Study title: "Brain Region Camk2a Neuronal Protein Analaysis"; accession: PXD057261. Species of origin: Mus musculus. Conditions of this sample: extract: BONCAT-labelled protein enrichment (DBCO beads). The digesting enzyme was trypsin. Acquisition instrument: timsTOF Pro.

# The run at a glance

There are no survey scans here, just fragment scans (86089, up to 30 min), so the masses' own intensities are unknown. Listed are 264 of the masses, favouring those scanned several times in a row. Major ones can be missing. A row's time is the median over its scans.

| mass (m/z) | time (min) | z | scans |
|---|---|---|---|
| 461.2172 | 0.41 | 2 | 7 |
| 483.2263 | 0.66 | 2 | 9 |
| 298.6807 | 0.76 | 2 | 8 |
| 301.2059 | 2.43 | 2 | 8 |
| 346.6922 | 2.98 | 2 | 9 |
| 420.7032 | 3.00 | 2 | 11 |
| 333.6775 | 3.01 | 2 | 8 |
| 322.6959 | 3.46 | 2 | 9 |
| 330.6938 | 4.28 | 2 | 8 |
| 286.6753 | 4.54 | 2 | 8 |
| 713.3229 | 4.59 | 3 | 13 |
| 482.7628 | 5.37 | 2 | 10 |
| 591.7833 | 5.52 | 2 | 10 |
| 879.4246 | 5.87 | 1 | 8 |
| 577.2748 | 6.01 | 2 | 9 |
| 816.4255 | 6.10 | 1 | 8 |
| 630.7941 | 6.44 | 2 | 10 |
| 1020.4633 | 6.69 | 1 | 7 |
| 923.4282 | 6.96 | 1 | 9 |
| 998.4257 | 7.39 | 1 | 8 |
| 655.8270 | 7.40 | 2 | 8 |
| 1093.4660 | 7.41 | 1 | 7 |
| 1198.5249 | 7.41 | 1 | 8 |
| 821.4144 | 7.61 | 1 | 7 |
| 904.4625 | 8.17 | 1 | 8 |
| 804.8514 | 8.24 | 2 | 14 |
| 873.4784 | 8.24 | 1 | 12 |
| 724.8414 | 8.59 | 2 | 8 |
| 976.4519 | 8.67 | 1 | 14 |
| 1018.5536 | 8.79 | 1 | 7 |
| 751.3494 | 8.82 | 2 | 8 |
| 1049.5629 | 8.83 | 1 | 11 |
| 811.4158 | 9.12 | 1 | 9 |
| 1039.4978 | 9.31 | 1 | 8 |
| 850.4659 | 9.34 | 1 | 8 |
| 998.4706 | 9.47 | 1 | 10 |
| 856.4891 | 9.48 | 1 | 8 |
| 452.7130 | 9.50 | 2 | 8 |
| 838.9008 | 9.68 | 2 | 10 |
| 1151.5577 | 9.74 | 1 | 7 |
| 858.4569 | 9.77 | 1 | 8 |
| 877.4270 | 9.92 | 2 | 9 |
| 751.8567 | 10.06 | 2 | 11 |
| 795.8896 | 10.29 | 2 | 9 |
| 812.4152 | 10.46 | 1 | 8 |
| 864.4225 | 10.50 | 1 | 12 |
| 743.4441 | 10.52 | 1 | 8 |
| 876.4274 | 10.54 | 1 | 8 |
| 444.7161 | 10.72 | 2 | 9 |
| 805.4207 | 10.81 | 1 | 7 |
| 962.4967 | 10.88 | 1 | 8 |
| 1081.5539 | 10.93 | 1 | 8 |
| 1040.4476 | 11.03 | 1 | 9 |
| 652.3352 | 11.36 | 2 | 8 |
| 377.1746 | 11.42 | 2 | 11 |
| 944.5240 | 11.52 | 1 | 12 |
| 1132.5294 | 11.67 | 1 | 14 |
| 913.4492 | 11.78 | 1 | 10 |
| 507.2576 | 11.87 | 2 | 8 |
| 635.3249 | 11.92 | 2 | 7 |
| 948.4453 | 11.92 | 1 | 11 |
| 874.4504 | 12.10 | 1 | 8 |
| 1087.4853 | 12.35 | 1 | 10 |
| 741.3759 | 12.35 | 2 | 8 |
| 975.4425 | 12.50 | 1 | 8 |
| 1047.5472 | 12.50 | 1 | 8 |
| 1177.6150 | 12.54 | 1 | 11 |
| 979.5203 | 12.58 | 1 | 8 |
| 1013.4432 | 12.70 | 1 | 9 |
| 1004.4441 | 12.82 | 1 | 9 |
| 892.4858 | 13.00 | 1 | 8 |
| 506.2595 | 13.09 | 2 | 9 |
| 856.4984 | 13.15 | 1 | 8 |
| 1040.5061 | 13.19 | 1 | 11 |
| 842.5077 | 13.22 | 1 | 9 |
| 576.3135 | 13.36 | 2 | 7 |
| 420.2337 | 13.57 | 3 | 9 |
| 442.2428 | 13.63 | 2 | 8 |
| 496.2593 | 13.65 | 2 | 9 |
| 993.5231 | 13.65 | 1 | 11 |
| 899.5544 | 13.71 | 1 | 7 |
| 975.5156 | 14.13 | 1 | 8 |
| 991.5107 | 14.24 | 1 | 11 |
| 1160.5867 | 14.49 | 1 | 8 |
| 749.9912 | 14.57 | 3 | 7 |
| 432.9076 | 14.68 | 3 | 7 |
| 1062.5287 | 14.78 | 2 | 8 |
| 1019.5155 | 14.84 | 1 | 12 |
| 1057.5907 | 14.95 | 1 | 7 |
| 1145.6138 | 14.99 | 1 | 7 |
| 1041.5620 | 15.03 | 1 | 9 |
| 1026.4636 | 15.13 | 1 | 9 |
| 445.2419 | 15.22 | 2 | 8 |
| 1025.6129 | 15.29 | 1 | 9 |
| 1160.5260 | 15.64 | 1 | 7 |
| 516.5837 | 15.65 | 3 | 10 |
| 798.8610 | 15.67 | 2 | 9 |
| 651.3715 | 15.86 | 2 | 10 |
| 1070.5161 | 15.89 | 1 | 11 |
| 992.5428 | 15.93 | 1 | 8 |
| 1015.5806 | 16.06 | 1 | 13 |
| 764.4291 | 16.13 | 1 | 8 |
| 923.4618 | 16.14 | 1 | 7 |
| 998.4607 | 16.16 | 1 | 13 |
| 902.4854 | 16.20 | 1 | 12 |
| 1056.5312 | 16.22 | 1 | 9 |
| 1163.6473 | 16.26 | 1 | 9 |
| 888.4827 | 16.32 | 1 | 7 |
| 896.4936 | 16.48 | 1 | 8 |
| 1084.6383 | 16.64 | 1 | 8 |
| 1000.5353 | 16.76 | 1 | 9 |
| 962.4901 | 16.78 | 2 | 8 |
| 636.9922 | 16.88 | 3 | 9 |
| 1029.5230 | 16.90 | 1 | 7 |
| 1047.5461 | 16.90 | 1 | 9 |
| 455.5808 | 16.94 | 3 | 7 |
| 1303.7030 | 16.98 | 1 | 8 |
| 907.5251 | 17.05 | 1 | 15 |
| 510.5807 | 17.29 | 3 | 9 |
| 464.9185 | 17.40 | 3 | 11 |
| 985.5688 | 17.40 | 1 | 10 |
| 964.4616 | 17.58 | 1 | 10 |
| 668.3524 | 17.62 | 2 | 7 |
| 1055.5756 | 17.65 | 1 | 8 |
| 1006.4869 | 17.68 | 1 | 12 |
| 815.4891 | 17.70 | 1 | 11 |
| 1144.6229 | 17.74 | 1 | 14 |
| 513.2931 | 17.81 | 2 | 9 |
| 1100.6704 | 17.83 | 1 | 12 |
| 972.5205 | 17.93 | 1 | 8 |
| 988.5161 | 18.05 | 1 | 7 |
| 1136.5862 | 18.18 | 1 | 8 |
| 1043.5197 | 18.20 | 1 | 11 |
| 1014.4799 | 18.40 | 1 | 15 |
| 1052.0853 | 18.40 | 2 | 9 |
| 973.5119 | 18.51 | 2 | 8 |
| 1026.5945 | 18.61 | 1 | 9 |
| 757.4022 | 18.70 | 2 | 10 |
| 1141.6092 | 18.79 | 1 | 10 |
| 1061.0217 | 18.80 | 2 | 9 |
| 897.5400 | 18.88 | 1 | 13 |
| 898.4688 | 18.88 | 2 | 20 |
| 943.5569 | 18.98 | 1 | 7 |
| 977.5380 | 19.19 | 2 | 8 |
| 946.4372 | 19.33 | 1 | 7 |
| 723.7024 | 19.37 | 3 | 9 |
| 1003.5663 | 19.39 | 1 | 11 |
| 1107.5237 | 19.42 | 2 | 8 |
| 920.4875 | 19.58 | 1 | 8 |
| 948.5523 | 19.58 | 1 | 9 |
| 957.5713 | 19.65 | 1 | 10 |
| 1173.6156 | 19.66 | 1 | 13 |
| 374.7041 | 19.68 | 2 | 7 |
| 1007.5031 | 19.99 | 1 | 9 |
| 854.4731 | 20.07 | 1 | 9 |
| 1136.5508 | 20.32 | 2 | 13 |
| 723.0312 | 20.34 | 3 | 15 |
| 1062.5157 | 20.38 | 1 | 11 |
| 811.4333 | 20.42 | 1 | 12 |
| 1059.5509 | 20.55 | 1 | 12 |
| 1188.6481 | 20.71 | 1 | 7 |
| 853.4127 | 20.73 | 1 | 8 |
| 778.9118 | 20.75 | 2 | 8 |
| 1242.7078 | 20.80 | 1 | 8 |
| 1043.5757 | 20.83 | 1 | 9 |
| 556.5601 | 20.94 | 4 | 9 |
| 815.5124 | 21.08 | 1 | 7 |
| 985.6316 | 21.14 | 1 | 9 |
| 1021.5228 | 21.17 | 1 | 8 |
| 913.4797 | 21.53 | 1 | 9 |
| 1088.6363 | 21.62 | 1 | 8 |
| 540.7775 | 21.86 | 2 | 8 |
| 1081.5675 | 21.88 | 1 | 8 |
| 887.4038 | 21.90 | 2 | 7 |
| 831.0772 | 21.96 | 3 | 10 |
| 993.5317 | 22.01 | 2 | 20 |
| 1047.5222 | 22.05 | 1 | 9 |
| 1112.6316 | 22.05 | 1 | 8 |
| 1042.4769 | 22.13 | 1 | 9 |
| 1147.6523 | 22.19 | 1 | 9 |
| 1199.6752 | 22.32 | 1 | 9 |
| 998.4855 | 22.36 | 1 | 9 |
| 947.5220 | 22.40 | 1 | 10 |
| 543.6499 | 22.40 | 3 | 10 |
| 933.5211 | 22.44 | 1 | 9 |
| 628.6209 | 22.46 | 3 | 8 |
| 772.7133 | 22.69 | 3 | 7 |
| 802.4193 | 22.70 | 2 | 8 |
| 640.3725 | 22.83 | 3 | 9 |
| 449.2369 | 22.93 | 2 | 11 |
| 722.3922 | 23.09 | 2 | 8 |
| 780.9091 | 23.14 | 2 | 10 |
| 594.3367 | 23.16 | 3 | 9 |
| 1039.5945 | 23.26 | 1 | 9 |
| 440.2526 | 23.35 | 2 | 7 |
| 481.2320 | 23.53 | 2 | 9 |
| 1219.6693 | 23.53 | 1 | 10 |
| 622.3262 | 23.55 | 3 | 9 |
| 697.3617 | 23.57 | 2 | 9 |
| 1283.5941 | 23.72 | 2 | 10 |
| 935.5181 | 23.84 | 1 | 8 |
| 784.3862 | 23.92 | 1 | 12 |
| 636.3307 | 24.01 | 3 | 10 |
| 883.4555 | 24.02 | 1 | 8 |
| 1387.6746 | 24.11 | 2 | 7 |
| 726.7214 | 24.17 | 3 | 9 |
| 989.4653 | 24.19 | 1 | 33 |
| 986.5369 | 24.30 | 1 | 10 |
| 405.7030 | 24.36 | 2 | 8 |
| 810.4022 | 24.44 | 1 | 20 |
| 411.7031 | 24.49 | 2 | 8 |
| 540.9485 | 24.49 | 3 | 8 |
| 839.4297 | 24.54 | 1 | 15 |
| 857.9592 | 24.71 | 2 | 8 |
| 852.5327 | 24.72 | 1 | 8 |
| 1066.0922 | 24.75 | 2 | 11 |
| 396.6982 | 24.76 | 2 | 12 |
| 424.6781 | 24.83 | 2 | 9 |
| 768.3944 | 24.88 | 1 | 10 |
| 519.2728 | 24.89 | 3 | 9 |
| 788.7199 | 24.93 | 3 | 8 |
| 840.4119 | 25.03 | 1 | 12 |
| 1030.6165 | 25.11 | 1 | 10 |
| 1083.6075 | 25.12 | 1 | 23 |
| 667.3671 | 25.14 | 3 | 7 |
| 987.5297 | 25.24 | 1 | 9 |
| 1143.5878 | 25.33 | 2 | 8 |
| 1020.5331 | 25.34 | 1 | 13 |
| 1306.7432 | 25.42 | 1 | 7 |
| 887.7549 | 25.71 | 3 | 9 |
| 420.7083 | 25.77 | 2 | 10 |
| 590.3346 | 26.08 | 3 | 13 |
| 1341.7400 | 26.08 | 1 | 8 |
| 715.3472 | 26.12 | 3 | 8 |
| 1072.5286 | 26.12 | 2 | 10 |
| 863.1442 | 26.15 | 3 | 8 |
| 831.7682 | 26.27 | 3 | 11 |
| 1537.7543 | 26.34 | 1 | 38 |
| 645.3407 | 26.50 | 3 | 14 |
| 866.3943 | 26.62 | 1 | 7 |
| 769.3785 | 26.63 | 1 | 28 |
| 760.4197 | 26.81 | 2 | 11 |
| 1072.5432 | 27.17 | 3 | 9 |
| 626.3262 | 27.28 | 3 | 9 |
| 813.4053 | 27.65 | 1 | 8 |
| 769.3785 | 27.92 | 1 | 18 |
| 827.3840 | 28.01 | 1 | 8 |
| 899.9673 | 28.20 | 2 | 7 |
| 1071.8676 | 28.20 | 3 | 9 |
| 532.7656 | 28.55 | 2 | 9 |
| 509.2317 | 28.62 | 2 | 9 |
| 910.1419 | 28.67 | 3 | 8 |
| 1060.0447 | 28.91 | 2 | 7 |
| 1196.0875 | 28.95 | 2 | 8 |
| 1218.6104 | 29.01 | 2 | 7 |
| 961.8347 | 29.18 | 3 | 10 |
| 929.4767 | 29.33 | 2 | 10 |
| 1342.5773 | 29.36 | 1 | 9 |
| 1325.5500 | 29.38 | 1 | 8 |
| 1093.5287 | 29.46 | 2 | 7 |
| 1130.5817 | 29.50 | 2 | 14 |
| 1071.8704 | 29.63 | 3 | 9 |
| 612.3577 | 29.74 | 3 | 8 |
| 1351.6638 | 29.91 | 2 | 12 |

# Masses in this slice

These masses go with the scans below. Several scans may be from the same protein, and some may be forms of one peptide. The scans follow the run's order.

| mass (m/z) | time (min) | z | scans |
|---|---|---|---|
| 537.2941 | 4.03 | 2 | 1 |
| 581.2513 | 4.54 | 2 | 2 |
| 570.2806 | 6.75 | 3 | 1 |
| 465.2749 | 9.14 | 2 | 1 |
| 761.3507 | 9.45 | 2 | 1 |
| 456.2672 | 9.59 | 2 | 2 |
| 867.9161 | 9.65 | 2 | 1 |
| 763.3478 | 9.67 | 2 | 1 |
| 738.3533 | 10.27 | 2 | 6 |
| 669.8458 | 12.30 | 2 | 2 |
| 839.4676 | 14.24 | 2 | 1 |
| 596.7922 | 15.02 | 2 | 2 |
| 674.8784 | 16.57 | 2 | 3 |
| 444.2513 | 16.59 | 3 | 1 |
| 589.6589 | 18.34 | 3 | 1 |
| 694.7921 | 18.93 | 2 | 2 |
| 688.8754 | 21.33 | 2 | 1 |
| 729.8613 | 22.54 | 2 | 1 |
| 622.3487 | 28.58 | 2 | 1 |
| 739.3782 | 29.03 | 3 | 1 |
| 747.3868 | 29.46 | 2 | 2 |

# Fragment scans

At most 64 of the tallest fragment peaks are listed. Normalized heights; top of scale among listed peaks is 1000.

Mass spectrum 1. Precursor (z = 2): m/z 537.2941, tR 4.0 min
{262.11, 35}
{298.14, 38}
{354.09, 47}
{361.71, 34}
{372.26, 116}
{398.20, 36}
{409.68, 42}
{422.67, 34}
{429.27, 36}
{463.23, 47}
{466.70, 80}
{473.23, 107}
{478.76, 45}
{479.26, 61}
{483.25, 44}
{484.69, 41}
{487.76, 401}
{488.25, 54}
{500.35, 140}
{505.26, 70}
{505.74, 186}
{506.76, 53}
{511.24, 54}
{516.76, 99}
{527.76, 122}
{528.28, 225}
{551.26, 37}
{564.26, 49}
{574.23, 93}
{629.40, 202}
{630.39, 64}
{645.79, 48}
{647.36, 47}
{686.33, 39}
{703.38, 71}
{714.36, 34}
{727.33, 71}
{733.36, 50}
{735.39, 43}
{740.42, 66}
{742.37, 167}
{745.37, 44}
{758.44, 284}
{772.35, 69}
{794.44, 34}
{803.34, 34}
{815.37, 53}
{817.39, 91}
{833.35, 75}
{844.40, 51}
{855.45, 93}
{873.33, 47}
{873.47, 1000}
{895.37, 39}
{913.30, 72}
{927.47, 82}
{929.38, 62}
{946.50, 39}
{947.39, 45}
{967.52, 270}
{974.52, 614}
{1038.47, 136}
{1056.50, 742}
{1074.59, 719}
Identified fragments:
298.14	b3-H2O
372.26	y3
478.76	y8-H2O²⁺
487.76	y8²⁺
500.35	y4
528.28	parent-H2O²⁺
574.23	b5
629.40	y5
740.42	y6-H2O
758.44	y6
855.45	y7-H2O
873.47	y7
927.47	b8
974.52	y8
Peptide candidates:
- VTDEEKPKK (confidence 0.99)

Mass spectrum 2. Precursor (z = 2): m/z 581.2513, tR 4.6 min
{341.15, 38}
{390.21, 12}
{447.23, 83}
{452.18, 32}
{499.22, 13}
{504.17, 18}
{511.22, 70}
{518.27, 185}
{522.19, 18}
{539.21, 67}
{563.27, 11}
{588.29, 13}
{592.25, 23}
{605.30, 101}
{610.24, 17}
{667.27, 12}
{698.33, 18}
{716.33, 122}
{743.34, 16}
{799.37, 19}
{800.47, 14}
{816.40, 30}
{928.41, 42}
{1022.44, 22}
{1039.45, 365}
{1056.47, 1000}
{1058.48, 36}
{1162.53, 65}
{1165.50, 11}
Identified fragments: no ion series assigned
Peptide candidates: unknown

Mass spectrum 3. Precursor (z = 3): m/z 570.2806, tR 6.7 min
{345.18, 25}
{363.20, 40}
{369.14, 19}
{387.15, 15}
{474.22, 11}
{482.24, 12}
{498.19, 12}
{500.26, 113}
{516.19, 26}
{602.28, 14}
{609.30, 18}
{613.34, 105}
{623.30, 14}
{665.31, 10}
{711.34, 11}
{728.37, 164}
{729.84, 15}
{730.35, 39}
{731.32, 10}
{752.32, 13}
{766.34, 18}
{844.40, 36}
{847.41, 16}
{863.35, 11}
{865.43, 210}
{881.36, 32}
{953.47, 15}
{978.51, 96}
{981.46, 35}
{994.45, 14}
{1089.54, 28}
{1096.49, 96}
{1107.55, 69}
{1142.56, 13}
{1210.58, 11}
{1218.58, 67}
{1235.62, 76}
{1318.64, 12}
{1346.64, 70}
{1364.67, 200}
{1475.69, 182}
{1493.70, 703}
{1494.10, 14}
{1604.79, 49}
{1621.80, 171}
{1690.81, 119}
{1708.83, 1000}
Identified fragments:
345.18	b3
363.20	y3
474.22	b4
500.26	y4
516.19	EEQE internal
602.28	b5
609.30	y10-H2O²⁺
613.34	y5
711.34	y6-NH3
728.37	y6
731.32	b6
844.40	b7
847.41	y7-H2O
865.43	y7
953.47	a8
978.51	y8
981.46	b8
1089.54	y9-H2O
1096.49	b9
1107.55	y9
1218.58	y10-NH3
1235.62	y10
1318.64	a11
1346.64	b11
1475.69	y12-H2O
1493.70	y12
1621.80	y13
1708.83	parent
Peptide candidates:
- SKEEQELHDIHSTR (confidence 0.99)

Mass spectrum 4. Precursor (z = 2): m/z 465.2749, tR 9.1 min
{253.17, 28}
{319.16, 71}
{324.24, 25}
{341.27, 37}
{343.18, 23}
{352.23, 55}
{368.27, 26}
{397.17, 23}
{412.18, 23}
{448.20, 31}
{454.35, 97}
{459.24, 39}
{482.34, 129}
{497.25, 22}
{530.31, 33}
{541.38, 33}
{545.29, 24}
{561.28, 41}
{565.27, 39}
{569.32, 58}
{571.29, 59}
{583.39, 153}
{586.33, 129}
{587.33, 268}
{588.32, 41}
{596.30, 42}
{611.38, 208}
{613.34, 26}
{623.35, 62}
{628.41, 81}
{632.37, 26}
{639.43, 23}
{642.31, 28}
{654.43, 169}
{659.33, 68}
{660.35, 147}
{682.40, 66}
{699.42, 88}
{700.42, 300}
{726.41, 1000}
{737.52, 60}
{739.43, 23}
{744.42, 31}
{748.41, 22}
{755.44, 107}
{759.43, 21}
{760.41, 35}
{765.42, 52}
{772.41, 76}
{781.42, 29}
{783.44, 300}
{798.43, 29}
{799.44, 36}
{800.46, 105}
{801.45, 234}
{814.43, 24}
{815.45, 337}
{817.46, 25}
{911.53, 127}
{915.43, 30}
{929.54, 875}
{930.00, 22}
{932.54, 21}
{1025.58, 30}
Identified fragments:
253.17	b2-NH3
319.16	y3
341.27	a3
352.23	b3-NH3
448.20	y4
454.35	a4
482.34	b4
561.28	y5
583.39	a5
611.38	b5
660.35	y6
726.41	b6
755.44	a7
765.42	b7-H2O
783.44	b7
798.43	y7-H2O
929.54	parent
Peptide candidates:
- LRVLEDGK (confidence 0.99)

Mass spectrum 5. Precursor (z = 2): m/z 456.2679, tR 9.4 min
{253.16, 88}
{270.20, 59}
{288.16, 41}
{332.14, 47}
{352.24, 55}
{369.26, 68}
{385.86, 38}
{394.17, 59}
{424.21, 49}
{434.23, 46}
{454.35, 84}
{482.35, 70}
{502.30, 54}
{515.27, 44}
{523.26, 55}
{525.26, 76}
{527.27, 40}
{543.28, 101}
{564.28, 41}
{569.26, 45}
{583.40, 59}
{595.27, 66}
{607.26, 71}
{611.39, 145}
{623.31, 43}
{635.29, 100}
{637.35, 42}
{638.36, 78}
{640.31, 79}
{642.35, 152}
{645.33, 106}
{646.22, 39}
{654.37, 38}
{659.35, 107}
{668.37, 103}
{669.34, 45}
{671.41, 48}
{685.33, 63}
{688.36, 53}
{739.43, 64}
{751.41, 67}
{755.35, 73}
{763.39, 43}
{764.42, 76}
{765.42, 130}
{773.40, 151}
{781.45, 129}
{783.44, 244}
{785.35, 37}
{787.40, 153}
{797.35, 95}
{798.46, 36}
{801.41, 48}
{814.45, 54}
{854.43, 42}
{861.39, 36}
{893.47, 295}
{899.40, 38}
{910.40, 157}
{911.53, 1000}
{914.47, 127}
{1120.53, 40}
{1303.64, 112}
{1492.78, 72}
Against scan 4, this peptide measures about 18.01 Da lighter. The peaks in common include that scan's b4 and b5. Moved by the same mass: scan 4's b7 to 765.42, y5 to 543.28, y6 to 642.35.
Identified fragments:
253.16	b2-NH3
270.20	b2
352.24	b3-NH3
369.26	b3
454.35	a4
482.35	b4
525.26	y5-H2O
543.28	y5
583.40	a5
611.39	b5
642.35	y6
765.42	b7
798.46	y7
911.53	parent
Peptide candidates:
- LRVLED(-18.01)GK (confidence 0.60)

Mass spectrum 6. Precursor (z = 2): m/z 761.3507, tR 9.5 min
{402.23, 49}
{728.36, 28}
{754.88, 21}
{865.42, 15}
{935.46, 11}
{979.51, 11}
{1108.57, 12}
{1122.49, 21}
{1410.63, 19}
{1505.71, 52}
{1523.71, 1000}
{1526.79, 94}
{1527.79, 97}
Identified fragments:
728.36	y6
865.42	y7
Peptide candidates:
- (+27.99)-EEQELHDIHSTR (confidence 0.35)

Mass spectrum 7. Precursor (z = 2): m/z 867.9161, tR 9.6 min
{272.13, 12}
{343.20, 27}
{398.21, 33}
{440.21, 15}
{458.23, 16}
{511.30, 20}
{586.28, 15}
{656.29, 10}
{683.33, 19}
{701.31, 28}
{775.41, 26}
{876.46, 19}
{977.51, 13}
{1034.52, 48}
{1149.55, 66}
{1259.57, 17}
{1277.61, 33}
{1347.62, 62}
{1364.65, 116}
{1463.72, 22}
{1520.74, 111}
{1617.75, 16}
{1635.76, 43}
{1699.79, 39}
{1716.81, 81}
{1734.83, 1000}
Identified fragments:
272.13	b3
398.21	y3
440.21	b5-H2O
458.23	b5
511.30	y4
586.28	b6
701.31	b7
775.41	y6
876.46	y7
977.51	y8
1034.52	y9
1149.55	y10
1277.61	y11
1347.62	y12-NH3
1364.65	y12
1463.72	y13
1520.74	y14
1617.75	y15-H2O
1635.76	y15
1734.83	parent
Peptide candidates:
- VDGVSQDGTTTYIHNK (confidence 0.99)

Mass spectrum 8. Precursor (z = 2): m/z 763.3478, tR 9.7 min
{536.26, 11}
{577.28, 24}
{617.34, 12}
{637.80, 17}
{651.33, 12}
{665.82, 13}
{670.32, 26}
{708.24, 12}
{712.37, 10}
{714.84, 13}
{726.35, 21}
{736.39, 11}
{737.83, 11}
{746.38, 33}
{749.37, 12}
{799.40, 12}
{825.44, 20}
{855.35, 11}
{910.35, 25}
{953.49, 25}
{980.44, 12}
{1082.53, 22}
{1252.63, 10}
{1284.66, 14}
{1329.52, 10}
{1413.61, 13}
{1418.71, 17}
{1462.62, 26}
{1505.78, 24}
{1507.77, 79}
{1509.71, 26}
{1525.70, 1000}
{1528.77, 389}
Identified fragments:
577.28	y11²⁺
670.32	y13²⁺
910.35	b9
953.49	y9
1082.53	y10
1525.70	parent
Peptide candidates:
- DAADAEEAHAEGLAR (confidence 0.90)

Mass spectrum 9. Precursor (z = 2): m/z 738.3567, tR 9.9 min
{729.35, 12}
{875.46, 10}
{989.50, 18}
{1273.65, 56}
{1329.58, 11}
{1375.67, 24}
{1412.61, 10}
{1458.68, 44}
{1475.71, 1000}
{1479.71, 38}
Identified fragments:
729.35	parent-H2O²⁺
875.46	y7
1475.71	parent
Peptide candidates:
- GREEESDQIREK (confidence 0.60)

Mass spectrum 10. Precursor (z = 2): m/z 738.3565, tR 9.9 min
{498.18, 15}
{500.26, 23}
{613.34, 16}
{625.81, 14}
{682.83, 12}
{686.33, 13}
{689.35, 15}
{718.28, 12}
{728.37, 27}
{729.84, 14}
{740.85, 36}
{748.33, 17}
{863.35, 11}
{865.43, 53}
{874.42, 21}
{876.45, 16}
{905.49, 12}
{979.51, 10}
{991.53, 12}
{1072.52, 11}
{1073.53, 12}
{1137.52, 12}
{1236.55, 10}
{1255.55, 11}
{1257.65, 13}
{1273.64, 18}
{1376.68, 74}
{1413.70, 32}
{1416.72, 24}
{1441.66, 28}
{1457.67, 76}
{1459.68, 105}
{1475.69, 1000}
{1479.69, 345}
Identified fragments:
498.18	b4
500.26	y4
613.34	y5
682.83	y11²⁺
728.37	y6
729.84	parent-NH3²⁺
748.33	b6
863.35	b7
865.43	y7
1475.69	parent
Peptide candidates:
- (-18.01)-EEQELHDIHSTR (confidence 0.35)

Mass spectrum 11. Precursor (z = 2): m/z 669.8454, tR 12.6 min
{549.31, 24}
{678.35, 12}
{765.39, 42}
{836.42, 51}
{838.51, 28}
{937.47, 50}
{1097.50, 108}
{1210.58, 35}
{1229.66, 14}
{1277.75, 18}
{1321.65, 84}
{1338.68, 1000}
Identified fragments:
549.31	y4
678.35	y5
765.39	y6
836.42	y7
937.47	y8
1097.50	y9
1210.58	y10
1338.68	parent
Peptide candidates:
- KIC(+57.02)TASENFLR (confidence 0.99)

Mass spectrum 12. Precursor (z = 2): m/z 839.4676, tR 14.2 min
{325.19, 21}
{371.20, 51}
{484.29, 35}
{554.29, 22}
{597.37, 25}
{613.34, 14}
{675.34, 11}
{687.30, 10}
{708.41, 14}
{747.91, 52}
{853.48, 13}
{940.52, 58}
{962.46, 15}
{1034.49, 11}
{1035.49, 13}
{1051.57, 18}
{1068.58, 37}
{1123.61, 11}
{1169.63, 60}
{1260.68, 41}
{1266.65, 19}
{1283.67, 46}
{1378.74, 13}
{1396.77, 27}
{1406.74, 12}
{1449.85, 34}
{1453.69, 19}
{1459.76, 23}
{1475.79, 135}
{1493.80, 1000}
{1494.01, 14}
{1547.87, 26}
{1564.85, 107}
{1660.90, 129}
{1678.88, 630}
Identified fragments:
325.19	PLN internal
371.20	y3
484.29	y4
554.29	PLNTQ internal
597.37	y5
708.41	y6-NH3
853.48	y7
940.52	y8
1051.57	y9-NH3
1068.58	y9
1169.63	y10
1266.65	y11-NH3
1283.67	y11
1378.74	y12-H2O
1396.77	y12
1475.79	y13-H2O
1493.80	y13
1564.85	y14
Peptide candidates:
- LAPLNTQSQQLIHSK (confidence 0.99)

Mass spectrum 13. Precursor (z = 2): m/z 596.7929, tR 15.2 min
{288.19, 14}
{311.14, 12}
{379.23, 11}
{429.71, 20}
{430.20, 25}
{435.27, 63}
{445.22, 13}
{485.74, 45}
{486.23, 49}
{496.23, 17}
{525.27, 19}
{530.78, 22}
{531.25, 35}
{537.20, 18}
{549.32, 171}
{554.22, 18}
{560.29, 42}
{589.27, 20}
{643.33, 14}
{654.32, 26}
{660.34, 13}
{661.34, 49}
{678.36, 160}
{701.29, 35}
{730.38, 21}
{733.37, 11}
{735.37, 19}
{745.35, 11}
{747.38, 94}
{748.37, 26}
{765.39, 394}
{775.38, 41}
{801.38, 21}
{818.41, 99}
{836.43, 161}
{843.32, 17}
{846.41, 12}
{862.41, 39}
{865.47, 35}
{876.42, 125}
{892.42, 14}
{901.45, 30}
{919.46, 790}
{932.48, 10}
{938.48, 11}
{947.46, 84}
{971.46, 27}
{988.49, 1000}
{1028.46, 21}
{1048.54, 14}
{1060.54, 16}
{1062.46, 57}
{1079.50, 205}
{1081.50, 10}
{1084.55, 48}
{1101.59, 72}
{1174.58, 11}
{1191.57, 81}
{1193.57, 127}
Identified fragments: no ion series assigned
Peptide candidates: unassigned

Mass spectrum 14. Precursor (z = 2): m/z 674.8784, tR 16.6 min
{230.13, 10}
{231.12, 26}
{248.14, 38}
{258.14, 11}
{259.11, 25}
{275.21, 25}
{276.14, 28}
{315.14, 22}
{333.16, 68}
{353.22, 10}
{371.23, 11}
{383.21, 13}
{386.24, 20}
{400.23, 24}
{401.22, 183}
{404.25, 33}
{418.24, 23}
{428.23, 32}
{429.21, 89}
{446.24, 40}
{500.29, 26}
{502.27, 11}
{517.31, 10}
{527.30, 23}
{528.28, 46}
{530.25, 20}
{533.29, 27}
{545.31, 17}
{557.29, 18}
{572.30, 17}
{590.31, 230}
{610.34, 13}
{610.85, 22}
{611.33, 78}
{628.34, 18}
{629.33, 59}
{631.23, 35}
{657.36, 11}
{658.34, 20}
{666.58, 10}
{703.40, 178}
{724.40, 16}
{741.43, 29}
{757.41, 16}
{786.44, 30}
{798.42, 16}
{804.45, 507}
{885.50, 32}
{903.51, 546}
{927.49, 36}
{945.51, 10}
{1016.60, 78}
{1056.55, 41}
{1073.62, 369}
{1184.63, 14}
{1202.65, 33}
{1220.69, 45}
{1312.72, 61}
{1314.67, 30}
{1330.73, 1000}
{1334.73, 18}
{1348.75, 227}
Identified fragments:
248.14	a2
259.11	b2-NH3
275.21	y2
276.14	b2
315.14	b3-H2O
333.16	b3
371.23	GIVT internal
386.24	y3-H2O
404.25	y3
418.24	a4
428.23	b4-H2O
429.21	b4-NH3
446.24	b4
500.29	y9-NH3²⁺
517.31	a5
527.30	b5-H2O
528.28	b5-NH3
533.29	y4
545.31	b5
572.30	y5-H2O
590.31	y5
610.85	y11²⁺
628.34	b6-H2O
629.33	b6-NH3
703.40	y6
741.43	b7-H2O
786.44	y7-H2O
804.45	y7
885.50	y8-H2O
903.51	y8
927.49	b9-H2O
945.51	b9
1016.60	y9
1073.62	y10
1184.63	b11-H2O
1202.65	b11
1220.69	y11
1348.75	parent
Peptide candidates:
- QFGIVTIGEEKK (confidence 0.99)

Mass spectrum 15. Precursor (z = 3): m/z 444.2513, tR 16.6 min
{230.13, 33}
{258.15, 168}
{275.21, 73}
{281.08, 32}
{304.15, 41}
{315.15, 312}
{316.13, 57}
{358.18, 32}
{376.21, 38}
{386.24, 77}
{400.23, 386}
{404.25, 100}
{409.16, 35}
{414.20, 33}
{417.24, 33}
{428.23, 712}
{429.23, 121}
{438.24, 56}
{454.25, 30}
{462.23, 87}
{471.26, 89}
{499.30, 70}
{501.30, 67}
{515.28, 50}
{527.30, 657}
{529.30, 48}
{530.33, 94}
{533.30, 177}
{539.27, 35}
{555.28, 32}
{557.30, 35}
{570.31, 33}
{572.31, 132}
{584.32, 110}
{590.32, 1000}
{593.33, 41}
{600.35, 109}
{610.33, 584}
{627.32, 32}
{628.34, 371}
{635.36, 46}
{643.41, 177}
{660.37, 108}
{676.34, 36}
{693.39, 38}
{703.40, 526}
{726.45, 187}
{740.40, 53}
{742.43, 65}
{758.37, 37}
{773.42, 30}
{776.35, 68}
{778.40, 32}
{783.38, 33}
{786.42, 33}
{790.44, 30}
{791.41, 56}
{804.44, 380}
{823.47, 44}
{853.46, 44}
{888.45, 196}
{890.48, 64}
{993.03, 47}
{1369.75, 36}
Identified fragments: no ion series assigned
Peptide candidates: none found

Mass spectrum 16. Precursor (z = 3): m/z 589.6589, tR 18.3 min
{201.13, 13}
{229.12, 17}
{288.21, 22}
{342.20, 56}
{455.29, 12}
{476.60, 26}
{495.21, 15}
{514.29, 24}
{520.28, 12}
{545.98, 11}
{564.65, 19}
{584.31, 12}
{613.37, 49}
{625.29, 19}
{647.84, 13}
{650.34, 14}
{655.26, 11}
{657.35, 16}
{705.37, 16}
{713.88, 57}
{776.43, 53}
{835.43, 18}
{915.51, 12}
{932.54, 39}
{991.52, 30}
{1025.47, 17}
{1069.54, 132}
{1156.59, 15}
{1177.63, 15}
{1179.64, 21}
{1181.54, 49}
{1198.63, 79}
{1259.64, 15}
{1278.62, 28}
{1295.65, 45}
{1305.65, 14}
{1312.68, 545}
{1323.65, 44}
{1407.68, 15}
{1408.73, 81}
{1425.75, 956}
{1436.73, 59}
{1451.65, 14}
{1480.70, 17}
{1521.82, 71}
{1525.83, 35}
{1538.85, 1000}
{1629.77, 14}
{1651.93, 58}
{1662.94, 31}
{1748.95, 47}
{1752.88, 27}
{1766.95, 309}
Identified fragments:
201.13	a2
229.12	b2
288.21	y2
342.20	b3
455.29	b4
613.37	y5
647.84	y10-H2O²⁺
776.43	y6
835.43	b7
915.51	y7-NH3
932.54	y7
1198.63	y9
1295.65	y10-NH3
1312.68	y10
1408.73	y11-NH3
1425.75	y11
1521.82	y12-NH3
1538.85	y12
1651.93	y13
1766.95	parent
Peptide candidates:
- DLLINEHRYPVEIR (confidence 0.99)

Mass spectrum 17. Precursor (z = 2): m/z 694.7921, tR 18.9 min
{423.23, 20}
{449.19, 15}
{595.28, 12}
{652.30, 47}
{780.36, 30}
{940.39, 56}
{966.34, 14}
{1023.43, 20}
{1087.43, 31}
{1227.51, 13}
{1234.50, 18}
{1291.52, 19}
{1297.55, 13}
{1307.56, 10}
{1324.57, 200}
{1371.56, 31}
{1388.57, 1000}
Identified fragments: no ion series assigned
Peptide candidates: unassigned

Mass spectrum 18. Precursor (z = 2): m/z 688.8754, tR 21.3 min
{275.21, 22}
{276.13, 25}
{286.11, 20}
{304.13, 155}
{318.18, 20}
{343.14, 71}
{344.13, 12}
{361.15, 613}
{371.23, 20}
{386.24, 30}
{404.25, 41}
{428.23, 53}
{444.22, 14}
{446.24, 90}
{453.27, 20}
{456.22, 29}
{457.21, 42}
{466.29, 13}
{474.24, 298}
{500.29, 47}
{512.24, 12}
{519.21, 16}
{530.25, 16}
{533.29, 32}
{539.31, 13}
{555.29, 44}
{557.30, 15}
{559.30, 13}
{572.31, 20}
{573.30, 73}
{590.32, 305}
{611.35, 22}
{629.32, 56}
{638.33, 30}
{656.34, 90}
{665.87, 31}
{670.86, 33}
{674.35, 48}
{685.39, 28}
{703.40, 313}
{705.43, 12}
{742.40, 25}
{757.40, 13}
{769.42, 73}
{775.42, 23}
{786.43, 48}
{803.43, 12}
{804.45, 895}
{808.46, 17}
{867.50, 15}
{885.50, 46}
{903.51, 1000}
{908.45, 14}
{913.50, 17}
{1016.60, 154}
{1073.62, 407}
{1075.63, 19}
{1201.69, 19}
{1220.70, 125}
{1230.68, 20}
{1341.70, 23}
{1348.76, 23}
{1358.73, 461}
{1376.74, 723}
Against scan 14, the neutral mass is about 27.99 Da heavier. Shared peaks include that scan's y4, y5, y6, y7, y8, y9, y10 and y11. Shifted by that mass: that scan's b2 to 304.13, b3 to 361.15, b4 to 474.24, b5 to 573.30.
Identified fragments:
275.21	y2
276.13	a2
286.11	b2-H2O
304.13	b2
318.18	FGI internal
343.14	b3-H2O
361.15	b3
386.24	y3-H2O
404.25	y3
456.22	b4-H2O
457.21	b4-NH3
474.24	b4
500.29	y9-NH3²⁺
533.29	y4
555.29	b5-H2O
572.31	y5-H2O
573.30	b5
590.32	y5
656.34	b6-H2O
674.35	b6
685.39	y6-H2O
703.40	y6
769.42	b7-H2O
786.43	y7-H2O
804.45	y7
885.50	y8-H2O
903.51	y8
1016.60	y9
1073.62	y10
1220.70	y11
1376.74	parent
Peptide candidates:
- (+27.99)-QFGIVTIGEEKK (confidence 0.90)

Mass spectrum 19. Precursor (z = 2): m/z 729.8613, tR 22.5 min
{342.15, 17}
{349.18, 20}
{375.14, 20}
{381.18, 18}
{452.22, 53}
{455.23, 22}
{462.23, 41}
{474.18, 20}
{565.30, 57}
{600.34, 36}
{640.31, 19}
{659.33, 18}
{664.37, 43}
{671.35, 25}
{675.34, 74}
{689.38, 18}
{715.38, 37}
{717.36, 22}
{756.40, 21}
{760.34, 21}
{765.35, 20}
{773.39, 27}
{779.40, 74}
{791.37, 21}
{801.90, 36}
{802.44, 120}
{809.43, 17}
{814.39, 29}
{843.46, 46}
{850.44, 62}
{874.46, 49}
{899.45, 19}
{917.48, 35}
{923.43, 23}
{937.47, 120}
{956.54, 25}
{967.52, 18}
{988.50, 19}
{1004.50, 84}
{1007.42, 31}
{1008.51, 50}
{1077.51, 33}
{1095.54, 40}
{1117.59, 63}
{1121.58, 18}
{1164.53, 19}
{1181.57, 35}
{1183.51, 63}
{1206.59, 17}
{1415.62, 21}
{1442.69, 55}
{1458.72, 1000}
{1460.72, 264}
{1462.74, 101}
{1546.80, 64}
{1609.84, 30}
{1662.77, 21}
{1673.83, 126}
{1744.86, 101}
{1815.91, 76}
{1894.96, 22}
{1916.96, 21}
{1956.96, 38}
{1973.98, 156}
Identified fragments:
342.15	b3
349.18	y3
455.23	b4
802.44	y7
899.45	y8-H2O
917.48	y8
1004.50	y9
1117.59	y10
Peptide candidates:
- C(+39.99)VVLSDPLKDSSR (confidence 0.40)

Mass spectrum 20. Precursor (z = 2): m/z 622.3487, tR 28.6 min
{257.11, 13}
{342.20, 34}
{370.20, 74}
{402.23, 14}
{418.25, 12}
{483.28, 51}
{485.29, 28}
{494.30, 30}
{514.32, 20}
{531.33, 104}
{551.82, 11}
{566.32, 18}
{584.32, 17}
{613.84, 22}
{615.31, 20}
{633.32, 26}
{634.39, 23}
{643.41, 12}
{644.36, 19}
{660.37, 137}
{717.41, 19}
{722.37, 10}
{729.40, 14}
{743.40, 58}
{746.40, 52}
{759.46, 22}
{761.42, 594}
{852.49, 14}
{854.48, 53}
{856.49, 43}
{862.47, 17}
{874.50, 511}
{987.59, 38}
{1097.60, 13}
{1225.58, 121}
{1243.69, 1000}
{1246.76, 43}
Identified fragments:
257.11	b2
342.20	a3
370.20	b3
418.25	y3
483.28	b4
485.29	y8-H2O²⁺
494.30	y8²⁺
531.33	y4
551.82	y9²⁺
566.32	b5-H2O
584.32	b5
613.84	parent-NH3²⁺
660.37	y5
743.40	y6-H2O
761.42	y6
856.49	y7-H2O
874.50	y7
987.59	y8
1097.60	b9
1243.69	parent
Peptide candidates:
- (+27.99)-IDILTELRDK (confidence 0.90)

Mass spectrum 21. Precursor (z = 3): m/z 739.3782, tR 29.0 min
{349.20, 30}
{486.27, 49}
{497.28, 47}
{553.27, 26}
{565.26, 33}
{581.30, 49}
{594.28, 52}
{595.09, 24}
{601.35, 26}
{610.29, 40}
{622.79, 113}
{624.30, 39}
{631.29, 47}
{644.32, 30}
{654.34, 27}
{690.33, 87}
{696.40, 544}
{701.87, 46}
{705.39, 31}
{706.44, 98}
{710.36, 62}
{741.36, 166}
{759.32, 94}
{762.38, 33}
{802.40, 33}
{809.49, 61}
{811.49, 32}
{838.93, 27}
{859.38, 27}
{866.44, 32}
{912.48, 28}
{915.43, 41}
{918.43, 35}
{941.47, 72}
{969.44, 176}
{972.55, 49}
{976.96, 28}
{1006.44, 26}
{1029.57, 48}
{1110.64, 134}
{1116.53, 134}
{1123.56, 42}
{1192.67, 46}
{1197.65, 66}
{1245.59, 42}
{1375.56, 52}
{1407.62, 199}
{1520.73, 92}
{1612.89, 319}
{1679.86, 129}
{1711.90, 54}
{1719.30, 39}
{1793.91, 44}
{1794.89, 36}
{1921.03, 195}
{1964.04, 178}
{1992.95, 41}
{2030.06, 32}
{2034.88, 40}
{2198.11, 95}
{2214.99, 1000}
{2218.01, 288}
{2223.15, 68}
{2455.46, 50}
Identified fragments:
486.27	y4
594.28	b10²⁺
622.79	b11²⁺
696.40	y6
759.32	b6
809.49	y7
969.44	b8
972.55	y8
1029.57	y9
1116.53	b9
1123.56	b10-CH4SO
1520.73	b13
Peptide candidates:
- VHM(+15.99)EVM(+15.99)PLFAGYLPLPDVR (confidence 0.90)

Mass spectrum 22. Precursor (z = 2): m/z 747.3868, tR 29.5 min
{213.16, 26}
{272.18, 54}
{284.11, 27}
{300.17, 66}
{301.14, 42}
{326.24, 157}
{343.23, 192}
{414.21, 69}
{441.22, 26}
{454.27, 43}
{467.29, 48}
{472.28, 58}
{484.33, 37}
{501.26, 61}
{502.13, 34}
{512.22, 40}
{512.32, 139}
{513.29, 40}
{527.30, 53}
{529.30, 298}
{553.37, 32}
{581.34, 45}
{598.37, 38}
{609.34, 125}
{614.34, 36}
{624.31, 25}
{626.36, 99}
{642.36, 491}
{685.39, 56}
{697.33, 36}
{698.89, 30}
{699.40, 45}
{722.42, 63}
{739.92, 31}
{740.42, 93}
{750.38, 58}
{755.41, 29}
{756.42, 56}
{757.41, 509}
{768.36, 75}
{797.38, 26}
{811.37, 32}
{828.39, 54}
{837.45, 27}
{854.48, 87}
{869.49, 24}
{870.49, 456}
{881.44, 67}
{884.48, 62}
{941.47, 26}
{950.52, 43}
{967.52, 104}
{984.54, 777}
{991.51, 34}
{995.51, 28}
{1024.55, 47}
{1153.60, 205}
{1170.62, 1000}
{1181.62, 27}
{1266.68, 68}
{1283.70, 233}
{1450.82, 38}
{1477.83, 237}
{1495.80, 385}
Identified fragments: no ion series assigned
Peptide candidates: no reliable match

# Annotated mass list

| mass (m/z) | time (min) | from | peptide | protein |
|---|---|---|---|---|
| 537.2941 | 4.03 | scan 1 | VTDEEKPKK | Ubr4 |
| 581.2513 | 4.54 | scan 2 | not assigned | - |
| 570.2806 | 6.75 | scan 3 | SKEEQELHDIHSTR | Gpm6a |
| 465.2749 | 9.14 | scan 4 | LRVLEDGK | Kif2a |
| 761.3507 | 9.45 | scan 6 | (+27.99)-EEQELHDIHSTR (only a guess) | Gpm6a, if the peptide is right |
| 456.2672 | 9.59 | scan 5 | LRVLED(-18.01)GK (uncertain) | Kif2a, if the peptide is right |
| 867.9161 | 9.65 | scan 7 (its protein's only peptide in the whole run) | VDGVSQDGTTTYIHNK | Tmem181a (rests on one peptide) |
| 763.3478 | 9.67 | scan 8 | DAADAEEAHAEGLAR | Pja1 |
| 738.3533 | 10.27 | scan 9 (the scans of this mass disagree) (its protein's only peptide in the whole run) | GREEESDQIREK (uncertain) | Dhx38, if the peptide is right (rests on one peptide) |
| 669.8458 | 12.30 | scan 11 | KIC(+57.02)TASENFLR | Gpm6a |
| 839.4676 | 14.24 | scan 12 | LAPLNTQSQQLIHSK | Trappc10 |
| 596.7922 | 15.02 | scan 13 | not assigned | - |
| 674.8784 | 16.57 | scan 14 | QFGIVTIGEEKK | Gpm6a |
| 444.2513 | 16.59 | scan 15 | not assigned | - |
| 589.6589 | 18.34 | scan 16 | DLLINEHRYPVEIR | Nt5dc3 |
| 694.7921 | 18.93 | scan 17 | not assigned | - |
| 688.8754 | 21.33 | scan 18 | (+27.99)-QFGIVTIGEEKK | Gpm6a |
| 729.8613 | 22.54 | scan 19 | C(+39.99)VVLSDPLKDSSR (only a guess) | Trappc10, if the peptide is right |
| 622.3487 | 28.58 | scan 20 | (+27.99)-IDILTELRDK | Kif2a |
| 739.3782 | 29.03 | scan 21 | VHM(+15.99)EVM(+15.99)PLFAGYLPLPDVR | Trappc10 |
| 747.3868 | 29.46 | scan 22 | not assigned | - |

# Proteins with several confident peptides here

- Scans 3, 11, 14 and 18: 3 peptides of Neuronal membrane glycoprotein M6-a (Gpm6a, P35802). These scans cover residues 179-200 and 256-269 of its 278 residues. Scans 6 and 10 may belong here too.
- Scans 4 and 20: 2 peptides of Kinesin-like protein KIF2A (Kif2a, P28740). These scans cover residues 383-390 and 670-679 of its 705 residues. Scan 5 may belong here too.
- Scans 12 and 21: 2 peptides of Trafficking protein particle complex subunit 10 (Trappc10, Q3TLI0). These scans cover residues 989-1003 and 1144-1162 of its 1258 residues. Scan 19 may belong here too.